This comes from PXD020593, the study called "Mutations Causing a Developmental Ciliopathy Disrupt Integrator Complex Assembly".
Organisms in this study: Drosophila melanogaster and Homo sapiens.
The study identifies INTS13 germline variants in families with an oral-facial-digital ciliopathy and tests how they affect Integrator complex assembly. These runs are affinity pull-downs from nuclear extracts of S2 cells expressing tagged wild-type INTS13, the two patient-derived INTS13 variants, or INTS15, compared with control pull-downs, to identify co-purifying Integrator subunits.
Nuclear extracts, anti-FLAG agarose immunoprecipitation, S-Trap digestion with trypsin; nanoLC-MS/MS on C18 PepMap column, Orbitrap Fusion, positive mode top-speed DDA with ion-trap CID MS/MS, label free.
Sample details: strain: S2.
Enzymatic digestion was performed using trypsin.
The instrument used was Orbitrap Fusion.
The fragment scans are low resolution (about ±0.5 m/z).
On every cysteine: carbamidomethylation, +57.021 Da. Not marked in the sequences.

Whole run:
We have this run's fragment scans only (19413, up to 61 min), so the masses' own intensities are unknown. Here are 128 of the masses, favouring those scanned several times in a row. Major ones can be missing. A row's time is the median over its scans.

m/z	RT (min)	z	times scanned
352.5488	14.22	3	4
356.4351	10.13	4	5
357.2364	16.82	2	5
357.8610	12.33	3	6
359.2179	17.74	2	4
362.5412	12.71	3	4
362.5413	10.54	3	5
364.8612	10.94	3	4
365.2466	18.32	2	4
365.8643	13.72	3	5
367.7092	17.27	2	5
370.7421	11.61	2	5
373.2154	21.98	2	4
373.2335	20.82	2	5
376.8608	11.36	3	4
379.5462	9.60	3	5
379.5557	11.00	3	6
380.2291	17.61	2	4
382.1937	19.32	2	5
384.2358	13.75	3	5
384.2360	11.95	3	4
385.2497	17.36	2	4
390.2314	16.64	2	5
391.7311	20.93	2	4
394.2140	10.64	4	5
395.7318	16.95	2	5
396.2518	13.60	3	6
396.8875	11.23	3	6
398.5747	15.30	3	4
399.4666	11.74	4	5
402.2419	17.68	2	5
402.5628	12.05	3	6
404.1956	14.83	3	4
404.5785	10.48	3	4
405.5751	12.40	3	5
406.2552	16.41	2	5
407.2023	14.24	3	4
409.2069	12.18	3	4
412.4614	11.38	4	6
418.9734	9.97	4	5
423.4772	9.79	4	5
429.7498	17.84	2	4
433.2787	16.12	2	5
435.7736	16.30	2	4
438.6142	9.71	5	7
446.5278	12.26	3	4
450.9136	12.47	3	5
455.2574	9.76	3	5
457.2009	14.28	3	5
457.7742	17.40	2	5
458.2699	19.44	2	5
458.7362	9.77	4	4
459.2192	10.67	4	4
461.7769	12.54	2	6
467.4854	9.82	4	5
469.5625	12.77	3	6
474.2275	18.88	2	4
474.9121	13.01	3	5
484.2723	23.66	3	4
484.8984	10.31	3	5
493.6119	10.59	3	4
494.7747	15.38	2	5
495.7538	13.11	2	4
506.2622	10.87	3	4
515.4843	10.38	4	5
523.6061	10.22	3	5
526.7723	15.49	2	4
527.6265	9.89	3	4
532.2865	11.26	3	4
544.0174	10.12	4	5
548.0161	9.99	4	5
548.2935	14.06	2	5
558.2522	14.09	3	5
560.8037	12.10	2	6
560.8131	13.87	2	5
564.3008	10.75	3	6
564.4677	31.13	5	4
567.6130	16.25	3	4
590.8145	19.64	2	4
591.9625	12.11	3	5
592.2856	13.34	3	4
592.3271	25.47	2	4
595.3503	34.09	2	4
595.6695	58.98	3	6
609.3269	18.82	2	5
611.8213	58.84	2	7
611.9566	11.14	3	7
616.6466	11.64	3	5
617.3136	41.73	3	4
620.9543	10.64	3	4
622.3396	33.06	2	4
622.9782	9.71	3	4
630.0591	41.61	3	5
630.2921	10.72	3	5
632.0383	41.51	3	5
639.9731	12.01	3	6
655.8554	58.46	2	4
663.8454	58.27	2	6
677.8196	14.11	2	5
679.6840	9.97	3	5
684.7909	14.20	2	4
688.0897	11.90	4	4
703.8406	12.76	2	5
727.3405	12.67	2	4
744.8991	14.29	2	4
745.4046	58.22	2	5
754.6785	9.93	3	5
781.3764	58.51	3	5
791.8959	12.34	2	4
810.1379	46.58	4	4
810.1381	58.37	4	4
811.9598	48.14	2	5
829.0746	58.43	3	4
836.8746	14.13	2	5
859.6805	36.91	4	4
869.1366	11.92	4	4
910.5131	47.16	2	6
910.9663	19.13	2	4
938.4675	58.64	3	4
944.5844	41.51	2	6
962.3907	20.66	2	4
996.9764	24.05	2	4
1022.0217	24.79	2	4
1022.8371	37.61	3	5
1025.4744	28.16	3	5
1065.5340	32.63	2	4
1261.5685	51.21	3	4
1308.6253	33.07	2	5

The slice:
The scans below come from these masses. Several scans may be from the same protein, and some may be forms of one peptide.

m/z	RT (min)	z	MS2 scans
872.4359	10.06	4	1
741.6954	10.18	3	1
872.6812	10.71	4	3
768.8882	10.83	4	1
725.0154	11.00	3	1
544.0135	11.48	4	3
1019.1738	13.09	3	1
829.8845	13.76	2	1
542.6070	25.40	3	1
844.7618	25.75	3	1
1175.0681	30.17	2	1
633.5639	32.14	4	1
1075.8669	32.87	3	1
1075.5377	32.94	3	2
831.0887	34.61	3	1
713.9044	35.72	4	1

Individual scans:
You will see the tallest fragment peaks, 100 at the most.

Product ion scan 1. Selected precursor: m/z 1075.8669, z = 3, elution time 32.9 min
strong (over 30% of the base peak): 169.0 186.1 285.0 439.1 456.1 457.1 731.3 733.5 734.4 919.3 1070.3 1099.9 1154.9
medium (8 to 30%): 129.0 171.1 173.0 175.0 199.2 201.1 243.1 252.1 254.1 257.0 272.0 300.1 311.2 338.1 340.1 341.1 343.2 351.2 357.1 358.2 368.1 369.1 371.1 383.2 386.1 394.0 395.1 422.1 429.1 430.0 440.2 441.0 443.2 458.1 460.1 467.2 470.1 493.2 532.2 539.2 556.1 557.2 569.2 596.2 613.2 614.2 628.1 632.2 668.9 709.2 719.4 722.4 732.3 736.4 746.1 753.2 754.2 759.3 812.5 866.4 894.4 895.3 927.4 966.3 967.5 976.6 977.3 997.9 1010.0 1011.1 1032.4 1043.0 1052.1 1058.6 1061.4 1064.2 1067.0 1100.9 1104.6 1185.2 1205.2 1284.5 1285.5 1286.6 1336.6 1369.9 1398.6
Proposed sequence: GQVTAVADDGIFVDVDGVPESMKYPFVN[Deamidated]VR [toss-up]
From: Fragile X messenger ribonucleoprotein 1 homolog (Fmr1, Q9NFU0), if the peptide is right
What each peak is:
| m/z | ion |
|---|---|
| 169.0 | b2-NH3 |
| 175.0 | y1 |
| 186.1 | b2 |
| 257.0 | a3 or y2-NH3 |
| 285.0 | b3 |
| 368.1 | b4-H2O |
| 369.1 | b4-NH3 |
| 371.1 | y3-H2O |
| 386.1 | b4 |
| 429.1 | a5 or b9++ |
| 439.1 | b5-H2O |
| 539.2 | b6-NH3 |
| 556.1 | b6 |
| 732.3 | y6 |
| 733.5 | y19+++ |
| 734.4 | y12++ |
| 895.3 | y7 |
| 919.3 | y16++ |
| 1099.9 | y19++ |
| 1185.2 | y21++ |

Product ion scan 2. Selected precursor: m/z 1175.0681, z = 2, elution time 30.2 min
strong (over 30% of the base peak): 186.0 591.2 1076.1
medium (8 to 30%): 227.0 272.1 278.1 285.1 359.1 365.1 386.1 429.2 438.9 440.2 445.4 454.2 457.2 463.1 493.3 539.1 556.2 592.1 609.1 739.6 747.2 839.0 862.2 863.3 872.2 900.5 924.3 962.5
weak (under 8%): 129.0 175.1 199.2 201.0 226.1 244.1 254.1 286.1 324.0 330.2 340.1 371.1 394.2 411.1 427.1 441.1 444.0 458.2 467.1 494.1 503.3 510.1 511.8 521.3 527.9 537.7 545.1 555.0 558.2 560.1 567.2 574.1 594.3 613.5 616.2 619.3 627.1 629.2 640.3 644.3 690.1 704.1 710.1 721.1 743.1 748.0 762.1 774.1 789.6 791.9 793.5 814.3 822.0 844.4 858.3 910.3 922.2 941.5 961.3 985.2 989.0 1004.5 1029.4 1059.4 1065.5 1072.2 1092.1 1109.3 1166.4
Proposed sequence: GQVTAVADDGIFVDVDGVPESMK [near certain]
From: Fragile X messenger ribonucleoprotein 1 homolog (Fmr1, Q9NFU0)
What each peak is:
| m/z | ion |
|---|---|
| 186.0 | b2 |
| 278.1 | y2 |
| 285.1 | b3 |
| 365.1 | y3 |
| 386.1 | b4 |
| 429.2 | a5 |
| 440.2 | b5-NH3 |
| 457.2 | b5 |
| 494.1 | y4 |
| 539.1 | b6-NH3 |
| 556.2 | b6 |
| 591.2 | y5 |
| 592.1 | y5 isotope |
| 609.1 | b7-H2O |
| 747.2 | y7 or y14++ |
| 844.4 | y8-H2O |
| 862.2 | y8 or y16++ |
| 961.3 | y9 |
| 1059.4 | y10-NH3 |

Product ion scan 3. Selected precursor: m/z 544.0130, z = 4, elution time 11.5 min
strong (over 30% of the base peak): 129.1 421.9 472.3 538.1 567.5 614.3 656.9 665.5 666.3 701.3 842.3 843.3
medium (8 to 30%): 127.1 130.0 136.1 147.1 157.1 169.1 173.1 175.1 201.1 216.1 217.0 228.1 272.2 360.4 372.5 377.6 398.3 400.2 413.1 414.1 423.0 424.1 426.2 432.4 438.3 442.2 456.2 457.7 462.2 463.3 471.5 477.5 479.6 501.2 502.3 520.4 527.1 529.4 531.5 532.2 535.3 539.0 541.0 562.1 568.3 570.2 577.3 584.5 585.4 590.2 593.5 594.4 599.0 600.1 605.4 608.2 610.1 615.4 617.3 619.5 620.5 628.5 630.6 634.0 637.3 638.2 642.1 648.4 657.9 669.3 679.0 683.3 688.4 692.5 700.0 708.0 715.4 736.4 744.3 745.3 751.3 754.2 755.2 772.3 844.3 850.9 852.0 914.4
Proposed sequence: SSNHTSSAAGSENTPMLTKPR [near certain]
From: Transcription initiation factor TFIID subunit 12 (Taf12, P49905)
What each peak is:
| m/z | ion |
|---|---|
| 147.1 | a2 |
| 157.1 | y1-H2O or b2-H2O |
| 175.1 | y1 or b2 |
| 272.2 | y2 |
| 400.2 | y3 |
| 421.9 | y7++ |
| 426.2 | b4 |
| 472.3 | y8++ |
| 614.3 | y5 |
| 615.4 | y5 isotope |
| 637.3 | y11++ |
| 683.3 | b7-H2O |
| 701.3 | b7 or y13++ |
| 772.3 | b8 |
| 842.3 | y7 |

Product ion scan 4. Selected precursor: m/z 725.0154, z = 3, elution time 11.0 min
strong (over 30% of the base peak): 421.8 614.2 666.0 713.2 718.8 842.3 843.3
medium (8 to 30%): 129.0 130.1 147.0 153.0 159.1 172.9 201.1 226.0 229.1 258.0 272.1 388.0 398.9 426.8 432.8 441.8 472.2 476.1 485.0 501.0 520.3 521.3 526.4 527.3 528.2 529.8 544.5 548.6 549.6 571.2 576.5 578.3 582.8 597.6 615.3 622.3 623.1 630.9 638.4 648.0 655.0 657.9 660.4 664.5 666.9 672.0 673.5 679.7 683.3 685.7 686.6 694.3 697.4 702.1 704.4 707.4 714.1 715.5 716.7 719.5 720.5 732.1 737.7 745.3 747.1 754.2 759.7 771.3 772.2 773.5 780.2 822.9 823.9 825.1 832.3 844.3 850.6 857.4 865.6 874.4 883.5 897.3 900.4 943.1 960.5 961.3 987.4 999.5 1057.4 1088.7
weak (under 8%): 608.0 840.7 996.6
The same neutral mass as scan 3, in a different charge state and at about the same time. Recurring here: that scan's b8, y2, y7 and y7++.
Proposed sequence: SSNHTSSAAGSENTPMLTKPR [near certain]
From: Transcription initiation factor TFIID subunit 12 (Taf12, P49905)
What each peak is:
| m/z | ion |
|---|---|
| 147.0 | a2 |
| 272.1 | y2 |
| 421.8 | y7++ |
| 527.3 | b5 |
| 528.2 | b5 isotope |
| 614.2 | b6 or y5 |
| 666.0 | y12++ |
| 718.8 | prec-H2O+++ |
| 745.3 | y6 |
| 772.2 | b8 |
| 780.2 | b16++ or y15++ |
| 823.9 | y16++ |
| 842.3 | y7 |
| 874.4 | y17++ |
| 900.4 | b10 |
| 987.4 | b11 |
| 1057.4 | y9 |

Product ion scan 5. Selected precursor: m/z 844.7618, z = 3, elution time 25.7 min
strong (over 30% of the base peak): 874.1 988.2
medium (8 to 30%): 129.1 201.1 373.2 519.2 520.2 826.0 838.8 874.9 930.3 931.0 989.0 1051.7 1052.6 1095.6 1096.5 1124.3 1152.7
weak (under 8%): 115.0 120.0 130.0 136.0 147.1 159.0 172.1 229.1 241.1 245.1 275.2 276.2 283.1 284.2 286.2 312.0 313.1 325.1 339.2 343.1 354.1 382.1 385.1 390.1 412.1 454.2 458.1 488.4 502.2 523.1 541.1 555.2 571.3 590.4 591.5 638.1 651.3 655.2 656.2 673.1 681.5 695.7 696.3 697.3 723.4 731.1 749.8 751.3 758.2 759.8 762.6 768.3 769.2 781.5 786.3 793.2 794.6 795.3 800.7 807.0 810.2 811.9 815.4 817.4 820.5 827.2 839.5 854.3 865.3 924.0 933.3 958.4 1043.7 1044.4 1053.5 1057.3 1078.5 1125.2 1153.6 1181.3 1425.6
Proposed sequence: GGGGGGSQDLPMRPVDFSNLAPFKK [near certain]
From: ATP-dependent RNA helicase p62 (Rm62, P19109)
What each peak is:
| m/z | ion |
|---|---|
| 115.0 | b2 |
| 120.0 | imm. F |
| 129.1 | y1-H2O |
| 147.1 | y1 |
| 172.1 | b3 |
| 201.1 | a4 |
| 229.1 | b4 |
| 275.2 | y2 |
| 286.2 | b5 |
| 325.1 | b6-H2O |
| 343.1 | b6 |
| 412.1 | b7-H2O |
| 519.2 | y4 |
| 520.2 | y4 isotope |
| 590.4 | y5 |
| 655.2 | b9-H2O |
| 768.3 | b10-H2O |
| 786.3 | b10 |
| 838.8 | prec-H2O+++ |
| 874.1 | y15++ |
| 931.0 | y16++ |
| 988.2 | y17++ |
| 1051.7 | y9 |
| 1095.6 | y19++ |
| 1124.3 | y20++ |
| 1152.7 | y21++ |
| 1181.3 | y22++ |

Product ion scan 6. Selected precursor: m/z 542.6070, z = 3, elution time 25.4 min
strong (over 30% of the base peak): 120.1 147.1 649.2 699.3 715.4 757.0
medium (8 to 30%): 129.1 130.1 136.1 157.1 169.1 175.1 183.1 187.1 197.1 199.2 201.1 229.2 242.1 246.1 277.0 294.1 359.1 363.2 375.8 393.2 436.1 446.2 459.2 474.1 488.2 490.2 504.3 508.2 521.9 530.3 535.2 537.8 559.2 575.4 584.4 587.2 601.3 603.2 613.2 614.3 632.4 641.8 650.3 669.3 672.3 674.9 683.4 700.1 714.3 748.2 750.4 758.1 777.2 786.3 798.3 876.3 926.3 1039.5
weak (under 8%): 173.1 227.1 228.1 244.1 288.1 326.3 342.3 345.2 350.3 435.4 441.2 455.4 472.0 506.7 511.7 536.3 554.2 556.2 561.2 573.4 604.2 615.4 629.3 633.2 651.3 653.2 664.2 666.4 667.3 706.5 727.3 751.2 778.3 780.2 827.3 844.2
Proposed sequence: IDDDQLKEFEFVK [near certain]
From: ATP-dependent DNA helicase 2 subunit 1 (Irbp, Q23976)
What each peak is:
| m/z | ion |
|---|---|
| 120.1 | imm. F |
| 129.1 | y1-H2O |
| 147.1 | y1 |
| 201.1 | a2 |
| 246.1 | y2 |
| 393.2 | y3 |
| 459.2 | b4 |
| 584.4 | y9++ |
| 587.2 | b5 |
| 641.8 | y10++ |
| 669.3 | y5 |
| 699.3 | y11++ |
| 757.0 | y12++ |
| 798.3 | y6 |
| 926.3 | y7 |
| 1039.5 | y8 |

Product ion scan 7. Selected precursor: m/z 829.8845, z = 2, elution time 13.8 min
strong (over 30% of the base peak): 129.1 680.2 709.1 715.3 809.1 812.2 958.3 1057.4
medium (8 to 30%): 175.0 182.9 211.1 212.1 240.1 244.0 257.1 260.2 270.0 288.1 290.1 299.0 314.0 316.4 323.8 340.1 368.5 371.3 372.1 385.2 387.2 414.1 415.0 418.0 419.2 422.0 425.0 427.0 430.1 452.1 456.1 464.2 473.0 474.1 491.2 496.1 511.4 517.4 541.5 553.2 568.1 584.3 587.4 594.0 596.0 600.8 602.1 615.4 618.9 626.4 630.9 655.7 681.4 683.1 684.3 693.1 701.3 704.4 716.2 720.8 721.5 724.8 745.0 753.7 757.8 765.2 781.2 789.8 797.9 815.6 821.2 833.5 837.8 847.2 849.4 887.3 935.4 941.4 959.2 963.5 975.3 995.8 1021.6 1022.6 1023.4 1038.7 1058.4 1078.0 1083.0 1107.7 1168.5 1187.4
Proposed sequence: ASEANEVQDPTVQDR [near certain]
From: SD18375p (Polr2M, Q8MQV7)
What each peak is:
| m/z | ion |
|---|---|
| 175.0 | y1 |
| 270.0 | b3-H2O |
| 288.1 | b3 |
| 290.1 | y2 |
| 418.0 | y3 |
| 456.1 | b5-NH3 |
| 473.0 | b5 |
| 602.1 | b6 |
| 683.1 | b7-H2O |
| 715.3 | y6 |
| 716.2 | y6 isotope |
| 812.2 | b8-NH3 |
| 958.3 | y8 |
| 959.2 | y8 isotope |
| 1057.4 | y9 |
| 1058.4 | y9 isotope |
| 1168.5 | y10-H2O |

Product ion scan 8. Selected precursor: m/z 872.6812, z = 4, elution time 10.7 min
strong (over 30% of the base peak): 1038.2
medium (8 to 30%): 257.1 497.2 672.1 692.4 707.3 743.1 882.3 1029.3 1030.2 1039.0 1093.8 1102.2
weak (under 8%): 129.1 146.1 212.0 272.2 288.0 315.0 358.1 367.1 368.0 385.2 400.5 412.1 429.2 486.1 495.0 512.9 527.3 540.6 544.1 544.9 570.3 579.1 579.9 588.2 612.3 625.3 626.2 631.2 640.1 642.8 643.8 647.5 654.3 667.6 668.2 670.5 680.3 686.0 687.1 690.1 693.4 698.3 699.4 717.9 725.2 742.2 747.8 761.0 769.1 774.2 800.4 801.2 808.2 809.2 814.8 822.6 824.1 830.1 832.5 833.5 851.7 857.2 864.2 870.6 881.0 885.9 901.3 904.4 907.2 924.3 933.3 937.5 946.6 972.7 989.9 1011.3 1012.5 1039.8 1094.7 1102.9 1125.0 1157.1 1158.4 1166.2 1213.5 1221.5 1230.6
Proposed sequence: N[Deamidated]GDKQQAGTQQQQPSQVQQQQAAQQQQPKPR [near certain]
From: Fragile X messenger ribonucleoprotein 1 homolog (Fmr1, Q9NFU0)
What each peak is:
| m/z | ion |
|---|---|
| 288.0 | b3 |
| 497.2 | y4 |
| 544.1 | b5 |
| 625.3 | y5 |
| 626.2 | y5 isotope |
| 672.1 | b6 |
| 692.4 | y18+++ |
| 707.3 | b13++ |
| 743.1 | b7 |
| 882.3 | y15++ |
| 901.3 | b9 |
| 1029.3 | b10 |
| 1038.2 | y18++ |
| 1093.8 | y19-NH3++ |
| 1102.2 | y19++ |

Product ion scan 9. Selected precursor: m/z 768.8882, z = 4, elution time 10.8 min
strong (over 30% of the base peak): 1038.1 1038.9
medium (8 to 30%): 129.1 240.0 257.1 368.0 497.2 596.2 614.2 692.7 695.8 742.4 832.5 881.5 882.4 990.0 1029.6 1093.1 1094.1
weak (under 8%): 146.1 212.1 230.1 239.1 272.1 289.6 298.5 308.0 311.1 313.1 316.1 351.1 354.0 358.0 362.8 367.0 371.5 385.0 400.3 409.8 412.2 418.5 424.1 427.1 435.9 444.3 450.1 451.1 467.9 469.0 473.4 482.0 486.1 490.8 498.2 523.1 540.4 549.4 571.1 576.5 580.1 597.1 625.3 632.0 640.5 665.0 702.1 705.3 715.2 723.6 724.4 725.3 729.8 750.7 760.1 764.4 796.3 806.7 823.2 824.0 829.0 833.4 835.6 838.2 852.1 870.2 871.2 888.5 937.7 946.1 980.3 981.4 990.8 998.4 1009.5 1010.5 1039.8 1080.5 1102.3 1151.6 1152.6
Relative to scan 8, this peptide measures about 415.17 Da lighter. Recurring here: scan 8's y4, y5, y18++ and y18+++. Shifted by that mass: that scan's b6 to 257.1 (b2 here), b9 to 486.1 (b5 here), b10 to 614.2 (b6 here).
Proposed sequence: QQAGTQQQQPSQVQQQQAAQQQQPKPR [near certain]
From: Fragile X messenger ribonucleoprotein 1 homolog (Fmr1, Q9NFU0)
What each peak is:
| m/z | ion |
|---|---|
| 129.1 | b2++ |
| 240.0 | b2-NH3 |
| 257.1 | b2 |
| 272.1 | y2 |
| 311.1 | b3-NH3 |
| 368.0 | b4-NH3 |
| 400.3 | y3 |
| 486.1 | b5 |
| 497.2 | y4 |
| 596.2 | b6-H2O |
| 614.2 | b6 |
| 625.3 | y5 |
| 692.7 | y18+++ |
| 725.3 | b7-NH3 |
| 742.4 | b7 |
| 832.5 | y14++ |
| 881.5 | y7 |
| 998.4 | b9 |
| 1009.5 | y8 |
| 1038.1 | y18++ |
| 1080.5 | y9 |
| 1093.1 | y19-H2O++ |
| 1151.6 | y10 |
| 1152.6 | y10 isotope |

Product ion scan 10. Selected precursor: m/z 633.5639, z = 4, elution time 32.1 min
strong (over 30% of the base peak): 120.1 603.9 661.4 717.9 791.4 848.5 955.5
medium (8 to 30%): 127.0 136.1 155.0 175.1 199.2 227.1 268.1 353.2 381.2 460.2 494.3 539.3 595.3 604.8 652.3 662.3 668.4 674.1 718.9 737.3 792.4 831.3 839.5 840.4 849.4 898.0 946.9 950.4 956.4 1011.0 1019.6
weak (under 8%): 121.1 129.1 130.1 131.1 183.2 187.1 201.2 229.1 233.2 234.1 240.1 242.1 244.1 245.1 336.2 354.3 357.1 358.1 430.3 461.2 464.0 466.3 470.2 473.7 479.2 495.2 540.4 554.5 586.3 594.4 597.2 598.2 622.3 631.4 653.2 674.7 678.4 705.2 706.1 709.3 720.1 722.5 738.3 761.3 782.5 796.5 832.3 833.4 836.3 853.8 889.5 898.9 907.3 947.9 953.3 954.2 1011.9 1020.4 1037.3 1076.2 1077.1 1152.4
Proposed sequence: GPILLQDVNFLDEMSHFDRER [near certain]
From: Catalase (Cat, P17336)
What each peak is:
| m/z | ion |
|---|---|
| 120.1 | imm. F |
| 127.0 | a2 |
| 155.0 | b2 |
| 175.1 | y1 |
| 240.1 | a3 |
| 268.1 | b3 |
| 353.2 | a4 |
| 381.2 | b4 |
| 460.2 | y3 |
| 461.2 | y3 isotope |
| 494.3 | b5 |
| 495.2 | b5 isotope |
| 539.3 | y8++ |
| 603.9 | y9++ |
| 622.3 | b6 |
| 652.3 | y10-H2O++ |
| 661.4 | y10++ |
| 717.9 | y11++ or y17+++ |
| 737.3 | b7 |
| 791.4 | y12++ |
| 836.3 | b8 |
| 839.5 | y13-H2O++ |
| 848.5 | y13++ |
| 898.0 | y14++ |
| 950.4 | b9 |
| 955.5 | y15++ |
| 1019.6 | y16++ |

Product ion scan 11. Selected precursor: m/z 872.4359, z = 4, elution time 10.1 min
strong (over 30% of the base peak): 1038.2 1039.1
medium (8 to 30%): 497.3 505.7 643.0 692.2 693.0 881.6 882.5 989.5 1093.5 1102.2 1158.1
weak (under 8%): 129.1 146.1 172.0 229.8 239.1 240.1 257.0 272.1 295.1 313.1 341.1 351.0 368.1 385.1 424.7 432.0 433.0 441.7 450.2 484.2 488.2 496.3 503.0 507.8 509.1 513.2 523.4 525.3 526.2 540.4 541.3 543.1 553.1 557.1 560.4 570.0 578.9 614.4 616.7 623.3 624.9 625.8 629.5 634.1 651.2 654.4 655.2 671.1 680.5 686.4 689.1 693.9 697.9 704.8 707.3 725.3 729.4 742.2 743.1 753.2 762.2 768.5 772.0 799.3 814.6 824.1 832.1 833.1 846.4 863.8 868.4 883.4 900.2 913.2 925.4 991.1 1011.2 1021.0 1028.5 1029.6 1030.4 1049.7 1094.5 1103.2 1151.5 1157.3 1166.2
Compared with scan 8, the neutral mass is about 0.98 Da lighter. The peaks in common include that scan's y4, y18++, y18+++ and y19++.
Proposed sequence: NGDKQQAGTQQQQPSQVQQQQAAQQQQPKPR [near certain]
From: Fragile X messenger ribonucleoprotein 1 homolog (Fmr1, Q9NFU0)
What each peak is:
| m/z | ion |
|---|---|
| 172.0 | b2 |
| 497.3 | y4 |
| 505.7 | y8++ or b10-H2O++ |
| 543.1 | b5 |
| 643.0 | b12++ |
| 692.2 | y18+++ |
| 799.3 | b8 |
| 881.6 | y7 |
| 989.5 | y17++ |
| 1028.5 | b10 |
| 1038.2 | y18++ |
| 1093.5 | y19-NH3++ or y19-H2O++ |
| 1102.2 | y19++ |
| 1151.5 | y10 |

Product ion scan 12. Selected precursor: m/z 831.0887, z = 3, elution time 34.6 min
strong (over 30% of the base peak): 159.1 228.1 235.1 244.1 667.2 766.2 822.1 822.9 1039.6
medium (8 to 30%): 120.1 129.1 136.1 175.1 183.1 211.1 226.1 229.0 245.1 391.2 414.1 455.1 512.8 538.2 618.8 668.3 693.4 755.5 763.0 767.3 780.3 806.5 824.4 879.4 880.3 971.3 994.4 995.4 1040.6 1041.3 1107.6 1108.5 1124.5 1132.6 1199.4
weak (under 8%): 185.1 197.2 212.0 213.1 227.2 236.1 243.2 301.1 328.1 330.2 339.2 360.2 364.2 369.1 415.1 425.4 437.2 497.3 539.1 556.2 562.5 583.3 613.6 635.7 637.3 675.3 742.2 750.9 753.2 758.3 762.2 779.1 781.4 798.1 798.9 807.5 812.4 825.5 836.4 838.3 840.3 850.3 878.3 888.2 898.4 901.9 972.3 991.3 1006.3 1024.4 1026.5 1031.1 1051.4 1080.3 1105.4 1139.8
Proposed sequence: INWPLEDKQEMIDIVETVYR [near certain]
From: Thioredoxin-like protein (Dim1, Q8SZ87)
What each peak is:
| m/z | ion |
|---|---|
| 136.1 | imm. Y |
| 159.1 | imm. W |
| 175.1 | y1 |
| 211.1 | b2-NH3 |
| 228.1 | b2 |
| 414.1 | b3 |
| 415.1 | b3 isotope |
| 437.2 | y3 |
| 538.2 | y4 |
| 539.1 | y4 isotope |
| 618.8 | b10-NH3++ or b10-H2O++ |
| 667.2 | y5 |
| 668.3 | y5 isotope |
| 755.5 | y18+++ |
| 766.2 | y6 |
| 767.3 | y6 isotope |
| 812.4 | y13++ |
| 850.3 | b7-H2O |
| 879.4 | y7 |
| 880.3 | y7 isotope |
| 994.4 | y8 |
| 995.4 | y8 isotope |
| 1039.6 | y17++ |
| 1107.6 | y9 |
| 1108.5 | y9 isotope |
| 1124.5 | b9 |
| 1132.6 | y18++ |

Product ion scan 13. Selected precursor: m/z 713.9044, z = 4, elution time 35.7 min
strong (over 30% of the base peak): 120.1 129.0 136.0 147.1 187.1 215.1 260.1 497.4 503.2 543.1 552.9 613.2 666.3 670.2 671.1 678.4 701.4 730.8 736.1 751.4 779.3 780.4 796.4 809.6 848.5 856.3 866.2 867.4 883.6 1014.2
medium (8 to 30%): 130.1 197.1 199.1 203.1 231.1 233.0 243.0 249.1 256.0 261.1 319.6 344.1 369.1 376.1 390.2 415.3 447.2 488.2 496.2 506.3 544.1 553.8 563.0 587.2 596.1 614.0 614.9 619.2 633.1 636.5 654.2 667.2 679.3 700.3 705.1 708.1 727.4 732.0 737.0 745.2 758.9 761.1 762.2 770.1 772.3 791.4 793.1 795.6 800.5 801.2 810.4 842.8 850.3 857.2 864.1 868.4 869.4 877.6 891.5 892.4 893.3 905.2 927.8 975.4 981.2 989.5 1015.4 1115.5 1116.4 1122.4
Proposed sequence: TLSHNLLITELFNQLTFPVKPADLK [near certain]
From: Cullin-4A (Cul4, Q5BI50)
What each peak is:
| m/z | ion |
|---|---|
| 120.1 | imm. F |
| 129.0 | y1-H2O |
| 147.1 | y1 |
| 187.1 | a2 |
| 197.1 | b2-H2O |
| 215.1 | b2 |
| 243.0 | y2-NH3 |
| 260.1 | y2 |
| 390.2 | b7++ |
| 497.4 | b9++ |
| 543.1 | y5 |
| 544.1 | y5 isotope |
| 666.3 | b6 |
| 736.1 | y13++ |
| 779.3 | b7 |
| 780.4 | b7 isotope |
| 809.6 | y14++ |
| 866.2 | y15++ |
| 867.4 | y8 |
| 868.4 | y8 isotope |
| 892.4 | b8 |
| 893.3 | b8 isotope |
| 975.4 | b9-H2O |
| 981.2 | y17++ |
| 1014.2 | y9 |
| 1015.4 | y9 isotope |
| 1115.5 | y10 |
| 1116.4 | y10 isotope |
| 1122.4 | b10 |

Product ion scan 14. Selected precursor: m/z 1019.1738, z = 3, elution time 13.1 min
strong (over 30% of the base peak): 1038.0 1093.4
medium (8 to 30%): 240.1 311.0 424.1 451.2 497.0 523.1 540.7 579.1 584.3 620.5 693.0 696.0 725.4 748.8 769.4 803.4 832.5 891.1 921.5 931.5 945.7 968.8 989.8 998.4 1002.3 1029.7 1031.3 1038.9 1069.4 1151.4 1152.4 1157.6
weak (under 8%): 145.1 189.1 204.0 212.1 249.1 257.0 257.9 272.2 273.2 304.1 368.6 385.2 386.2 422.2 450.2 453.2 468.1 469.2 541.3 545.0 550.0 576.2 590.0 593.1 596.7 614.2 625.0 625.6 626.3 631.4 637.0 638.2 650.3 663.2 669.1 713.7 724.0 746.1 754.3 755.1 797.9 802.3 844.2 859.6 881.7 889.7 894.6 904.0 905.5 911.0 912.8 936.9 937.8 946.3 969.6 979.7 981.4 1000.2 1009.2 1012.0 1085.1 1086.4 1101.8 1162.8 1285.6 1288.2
Against scan 9, the neutral mass is about 17.02 Da lighter. The peaks in common include that scan's y2, y4, y10, y14++ and y18++. Moved by the same mass: that scan's b2 to 240.1, b5 to 469.2, b7 to 725.4, b9 to 981.4.
Proposed sequence: [Gln->pyro-Glu]-QQAGTQQQQPSQVQQQQAAQQQQPKPR [near certain]
From: Fragile X messenger ribonucleoprotein 1 homolog (Fmr1, Q9NFU0)
What each peak is:
| m/z | ion |
|---|---|
| 212.1 | a2 |
| 240.1 | b2 |
| 272.2 | y2 |
| 311.0 | b3 |
| 451.2 | b5-H2O |
| 469.2 | b5 |
| 497.0 | y4 |
| 540.7 | y9++ |
| 579.1 | b6-H2O |
| 725.4 | b7 |
| 832.5 | y14++ |
| 945.7 | y16++ |
| 981.4 | b9 |
| 989.8 | y17++ |
| 1038.0 | y18++ |
| 1093.4 | y19-H2O++ or y19-NH3++ |
| 1151.4 | y10 |
| 1152.4 | b21++ |

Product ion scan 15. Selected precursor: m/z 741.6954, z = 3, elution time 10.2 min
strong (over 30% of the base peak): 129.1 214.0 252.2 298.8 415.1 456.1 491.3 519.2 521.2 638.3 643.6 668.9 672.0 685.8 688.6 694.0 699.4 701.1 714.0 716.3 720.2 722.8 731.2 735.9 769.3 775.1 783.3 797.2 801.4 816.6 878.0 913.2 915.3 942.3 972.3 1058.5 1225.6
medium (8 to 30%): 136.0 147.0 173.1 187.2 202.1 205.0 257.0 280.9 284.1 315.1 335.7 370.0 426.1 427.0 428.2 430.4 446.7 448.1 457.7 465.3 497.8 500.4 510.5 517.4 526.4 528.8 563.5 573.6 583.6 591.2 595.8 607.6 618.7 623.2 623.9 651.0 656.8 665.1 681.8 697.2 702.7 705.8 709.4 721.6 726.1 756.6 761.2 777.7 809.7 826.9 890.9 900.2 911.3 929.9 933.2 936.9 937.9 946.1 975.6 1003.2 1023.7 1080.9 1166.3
Proposed sequence: SNNHTDQPSGQQQLAENVKK [near certain]
From: Fragile X messenger ribonucleoprotein 1 homolog (Fmr1, Q9NFU0)
What each peak is:
| m/z | ion |
|---|---|
| 129.1 | y1-H2O |
| 147.0 | y1 |
| 202.1 | b2 |
| 415.1 | y11+++ |
| 465.3 | y8++ |
| 491.3 | b9++ |
| 583.6 | b11++ |
| 714.0 | y13++ |
| 735.9 | prec-H2O+++ |
| 777.7 | y14++ |
| 797.2 | b7 |
| 801.4 | y7 |
| 1166.3 | b11 |

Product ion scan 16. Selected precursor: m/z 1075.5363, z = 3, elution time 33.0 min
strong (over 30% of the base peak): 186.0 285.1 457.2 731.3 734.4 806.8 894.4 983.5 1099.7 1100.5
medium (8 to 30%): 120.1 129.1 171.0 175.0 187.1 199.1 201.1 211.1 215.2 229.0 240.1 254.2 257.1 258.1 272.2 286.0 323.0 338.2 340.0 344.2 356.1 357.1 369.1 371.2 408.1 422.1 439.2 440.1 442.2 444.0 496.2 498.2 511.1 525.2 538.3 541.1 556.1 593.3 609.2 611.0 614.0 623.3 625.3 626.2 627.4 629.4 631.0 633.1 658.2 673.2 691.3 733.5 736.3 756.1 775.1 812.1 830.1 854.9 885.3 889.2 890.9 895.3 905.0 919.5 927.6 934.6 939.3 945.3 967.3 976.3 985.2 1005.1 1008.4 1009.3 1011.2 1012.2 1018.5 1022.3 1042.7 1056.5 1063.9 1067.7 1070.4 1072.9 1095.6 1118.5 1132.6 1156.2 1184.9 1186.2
Relative to scan 2, the neutral mass is about 875.47 Da heavier. Shared peaks include that scan's b2, b3 and b5.
Proposed sequence: GQVTAVADDGIFVDVDGVPESMKYPFVNVR [near certain]
From: Fragile X messenger ribonucleoprotein 1 homolog (Fmr1, Q9NFU0)
What each peak is:
| m/z | ion |
|---|---|
| 120.1 | imm. F |
| 175.0 | y1 |
| 186.0 | b2 |
| 285.1 | b3 |
| 369.1 | b4-NH3 |
| 371.2 | y3-NH3 |
| 457.2 | b5 |
| 609.2 | b7-H2O |
| 731.3 | y6 |
| 734.4 | y12++ |
| 894.4 | y7 |
| 895.3 | y7 isotope |
| 976.3 | y17++ |
| 1099.7 | y19++ |
| 1156.2 | y20++ |

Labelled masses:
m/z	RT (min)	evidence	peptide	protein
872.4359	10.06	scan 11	NGDKQQAGTQQQQPSQVQQQQAAQQQQPKPR	Fmr1
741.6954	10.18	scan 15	SNNHTDQPSGQQQLAENVKK	Fmr1
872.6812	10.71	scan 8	N[Deamidated]GDKQQAGTQQQQPSQVQQQQAAQQQQPKPR	Fmr1
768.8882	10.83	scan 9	QQAGTQQQQPSQVQQQQAAQQQQPKPR	Fmr1
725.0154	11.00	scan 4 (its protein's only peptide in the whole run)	SSNHTSSAAGSENTPMLTKPR	Taf12 (rests on one peptide)
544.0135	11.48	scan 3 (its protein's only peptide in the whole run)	SSNHTSSAAGSENTPMLTKPR	Taf12 (rests on one peptide)
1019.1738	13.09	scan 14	[Gln->pyro-Glu]-QQAGTQQQQPSQVQQQQAAQQQQPKPR	Fmr1
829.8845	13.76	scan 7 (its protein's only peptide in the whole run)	ASEANEVQDPTVQDR	Polr2M (rests on one peptide)
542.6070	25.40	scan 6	IDDDQLKEFEFVK	Irbp
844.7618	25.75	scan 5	GGGGGGSQDLPMRPVDFSNLAPFKK	Rm62
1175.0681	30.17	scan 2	GQVTAVADDGIFVDVDGVPESMK	Fmr1
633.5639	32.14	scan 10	GPILLQDVNFLDEMSHFDRER	Cat
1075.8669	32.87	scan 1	GQVTAVADDGIFVDVDGVPESMKYPFVN[Deamidated]VR (uncertain)	Fmr1, if the peptide is right
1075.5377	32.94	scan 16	GQVTAVADDGIFVDVDGVPESMKYPFVNVR	Fmr1
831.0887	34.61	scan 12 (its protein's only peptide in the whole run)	INWPLEDKQEMIDIVETVYR	Dim1 (rests on one peptide)
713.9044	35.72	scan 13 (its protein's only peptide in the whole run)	TLSHNLLITELFNQLTFPVKPADLK	Cul4 (rests on one peptide)

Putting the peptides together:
- Scans 2, 8, 9, 11, 14, 15 and 16: 5 peptides of Fragile X messenger ribonucleoprotein 1 homolog (Fmr1, Q9NFU0). These scans cover residues 18-47, 621-651 and 657-676 of its 684 residues. Scan 1 may belong here too.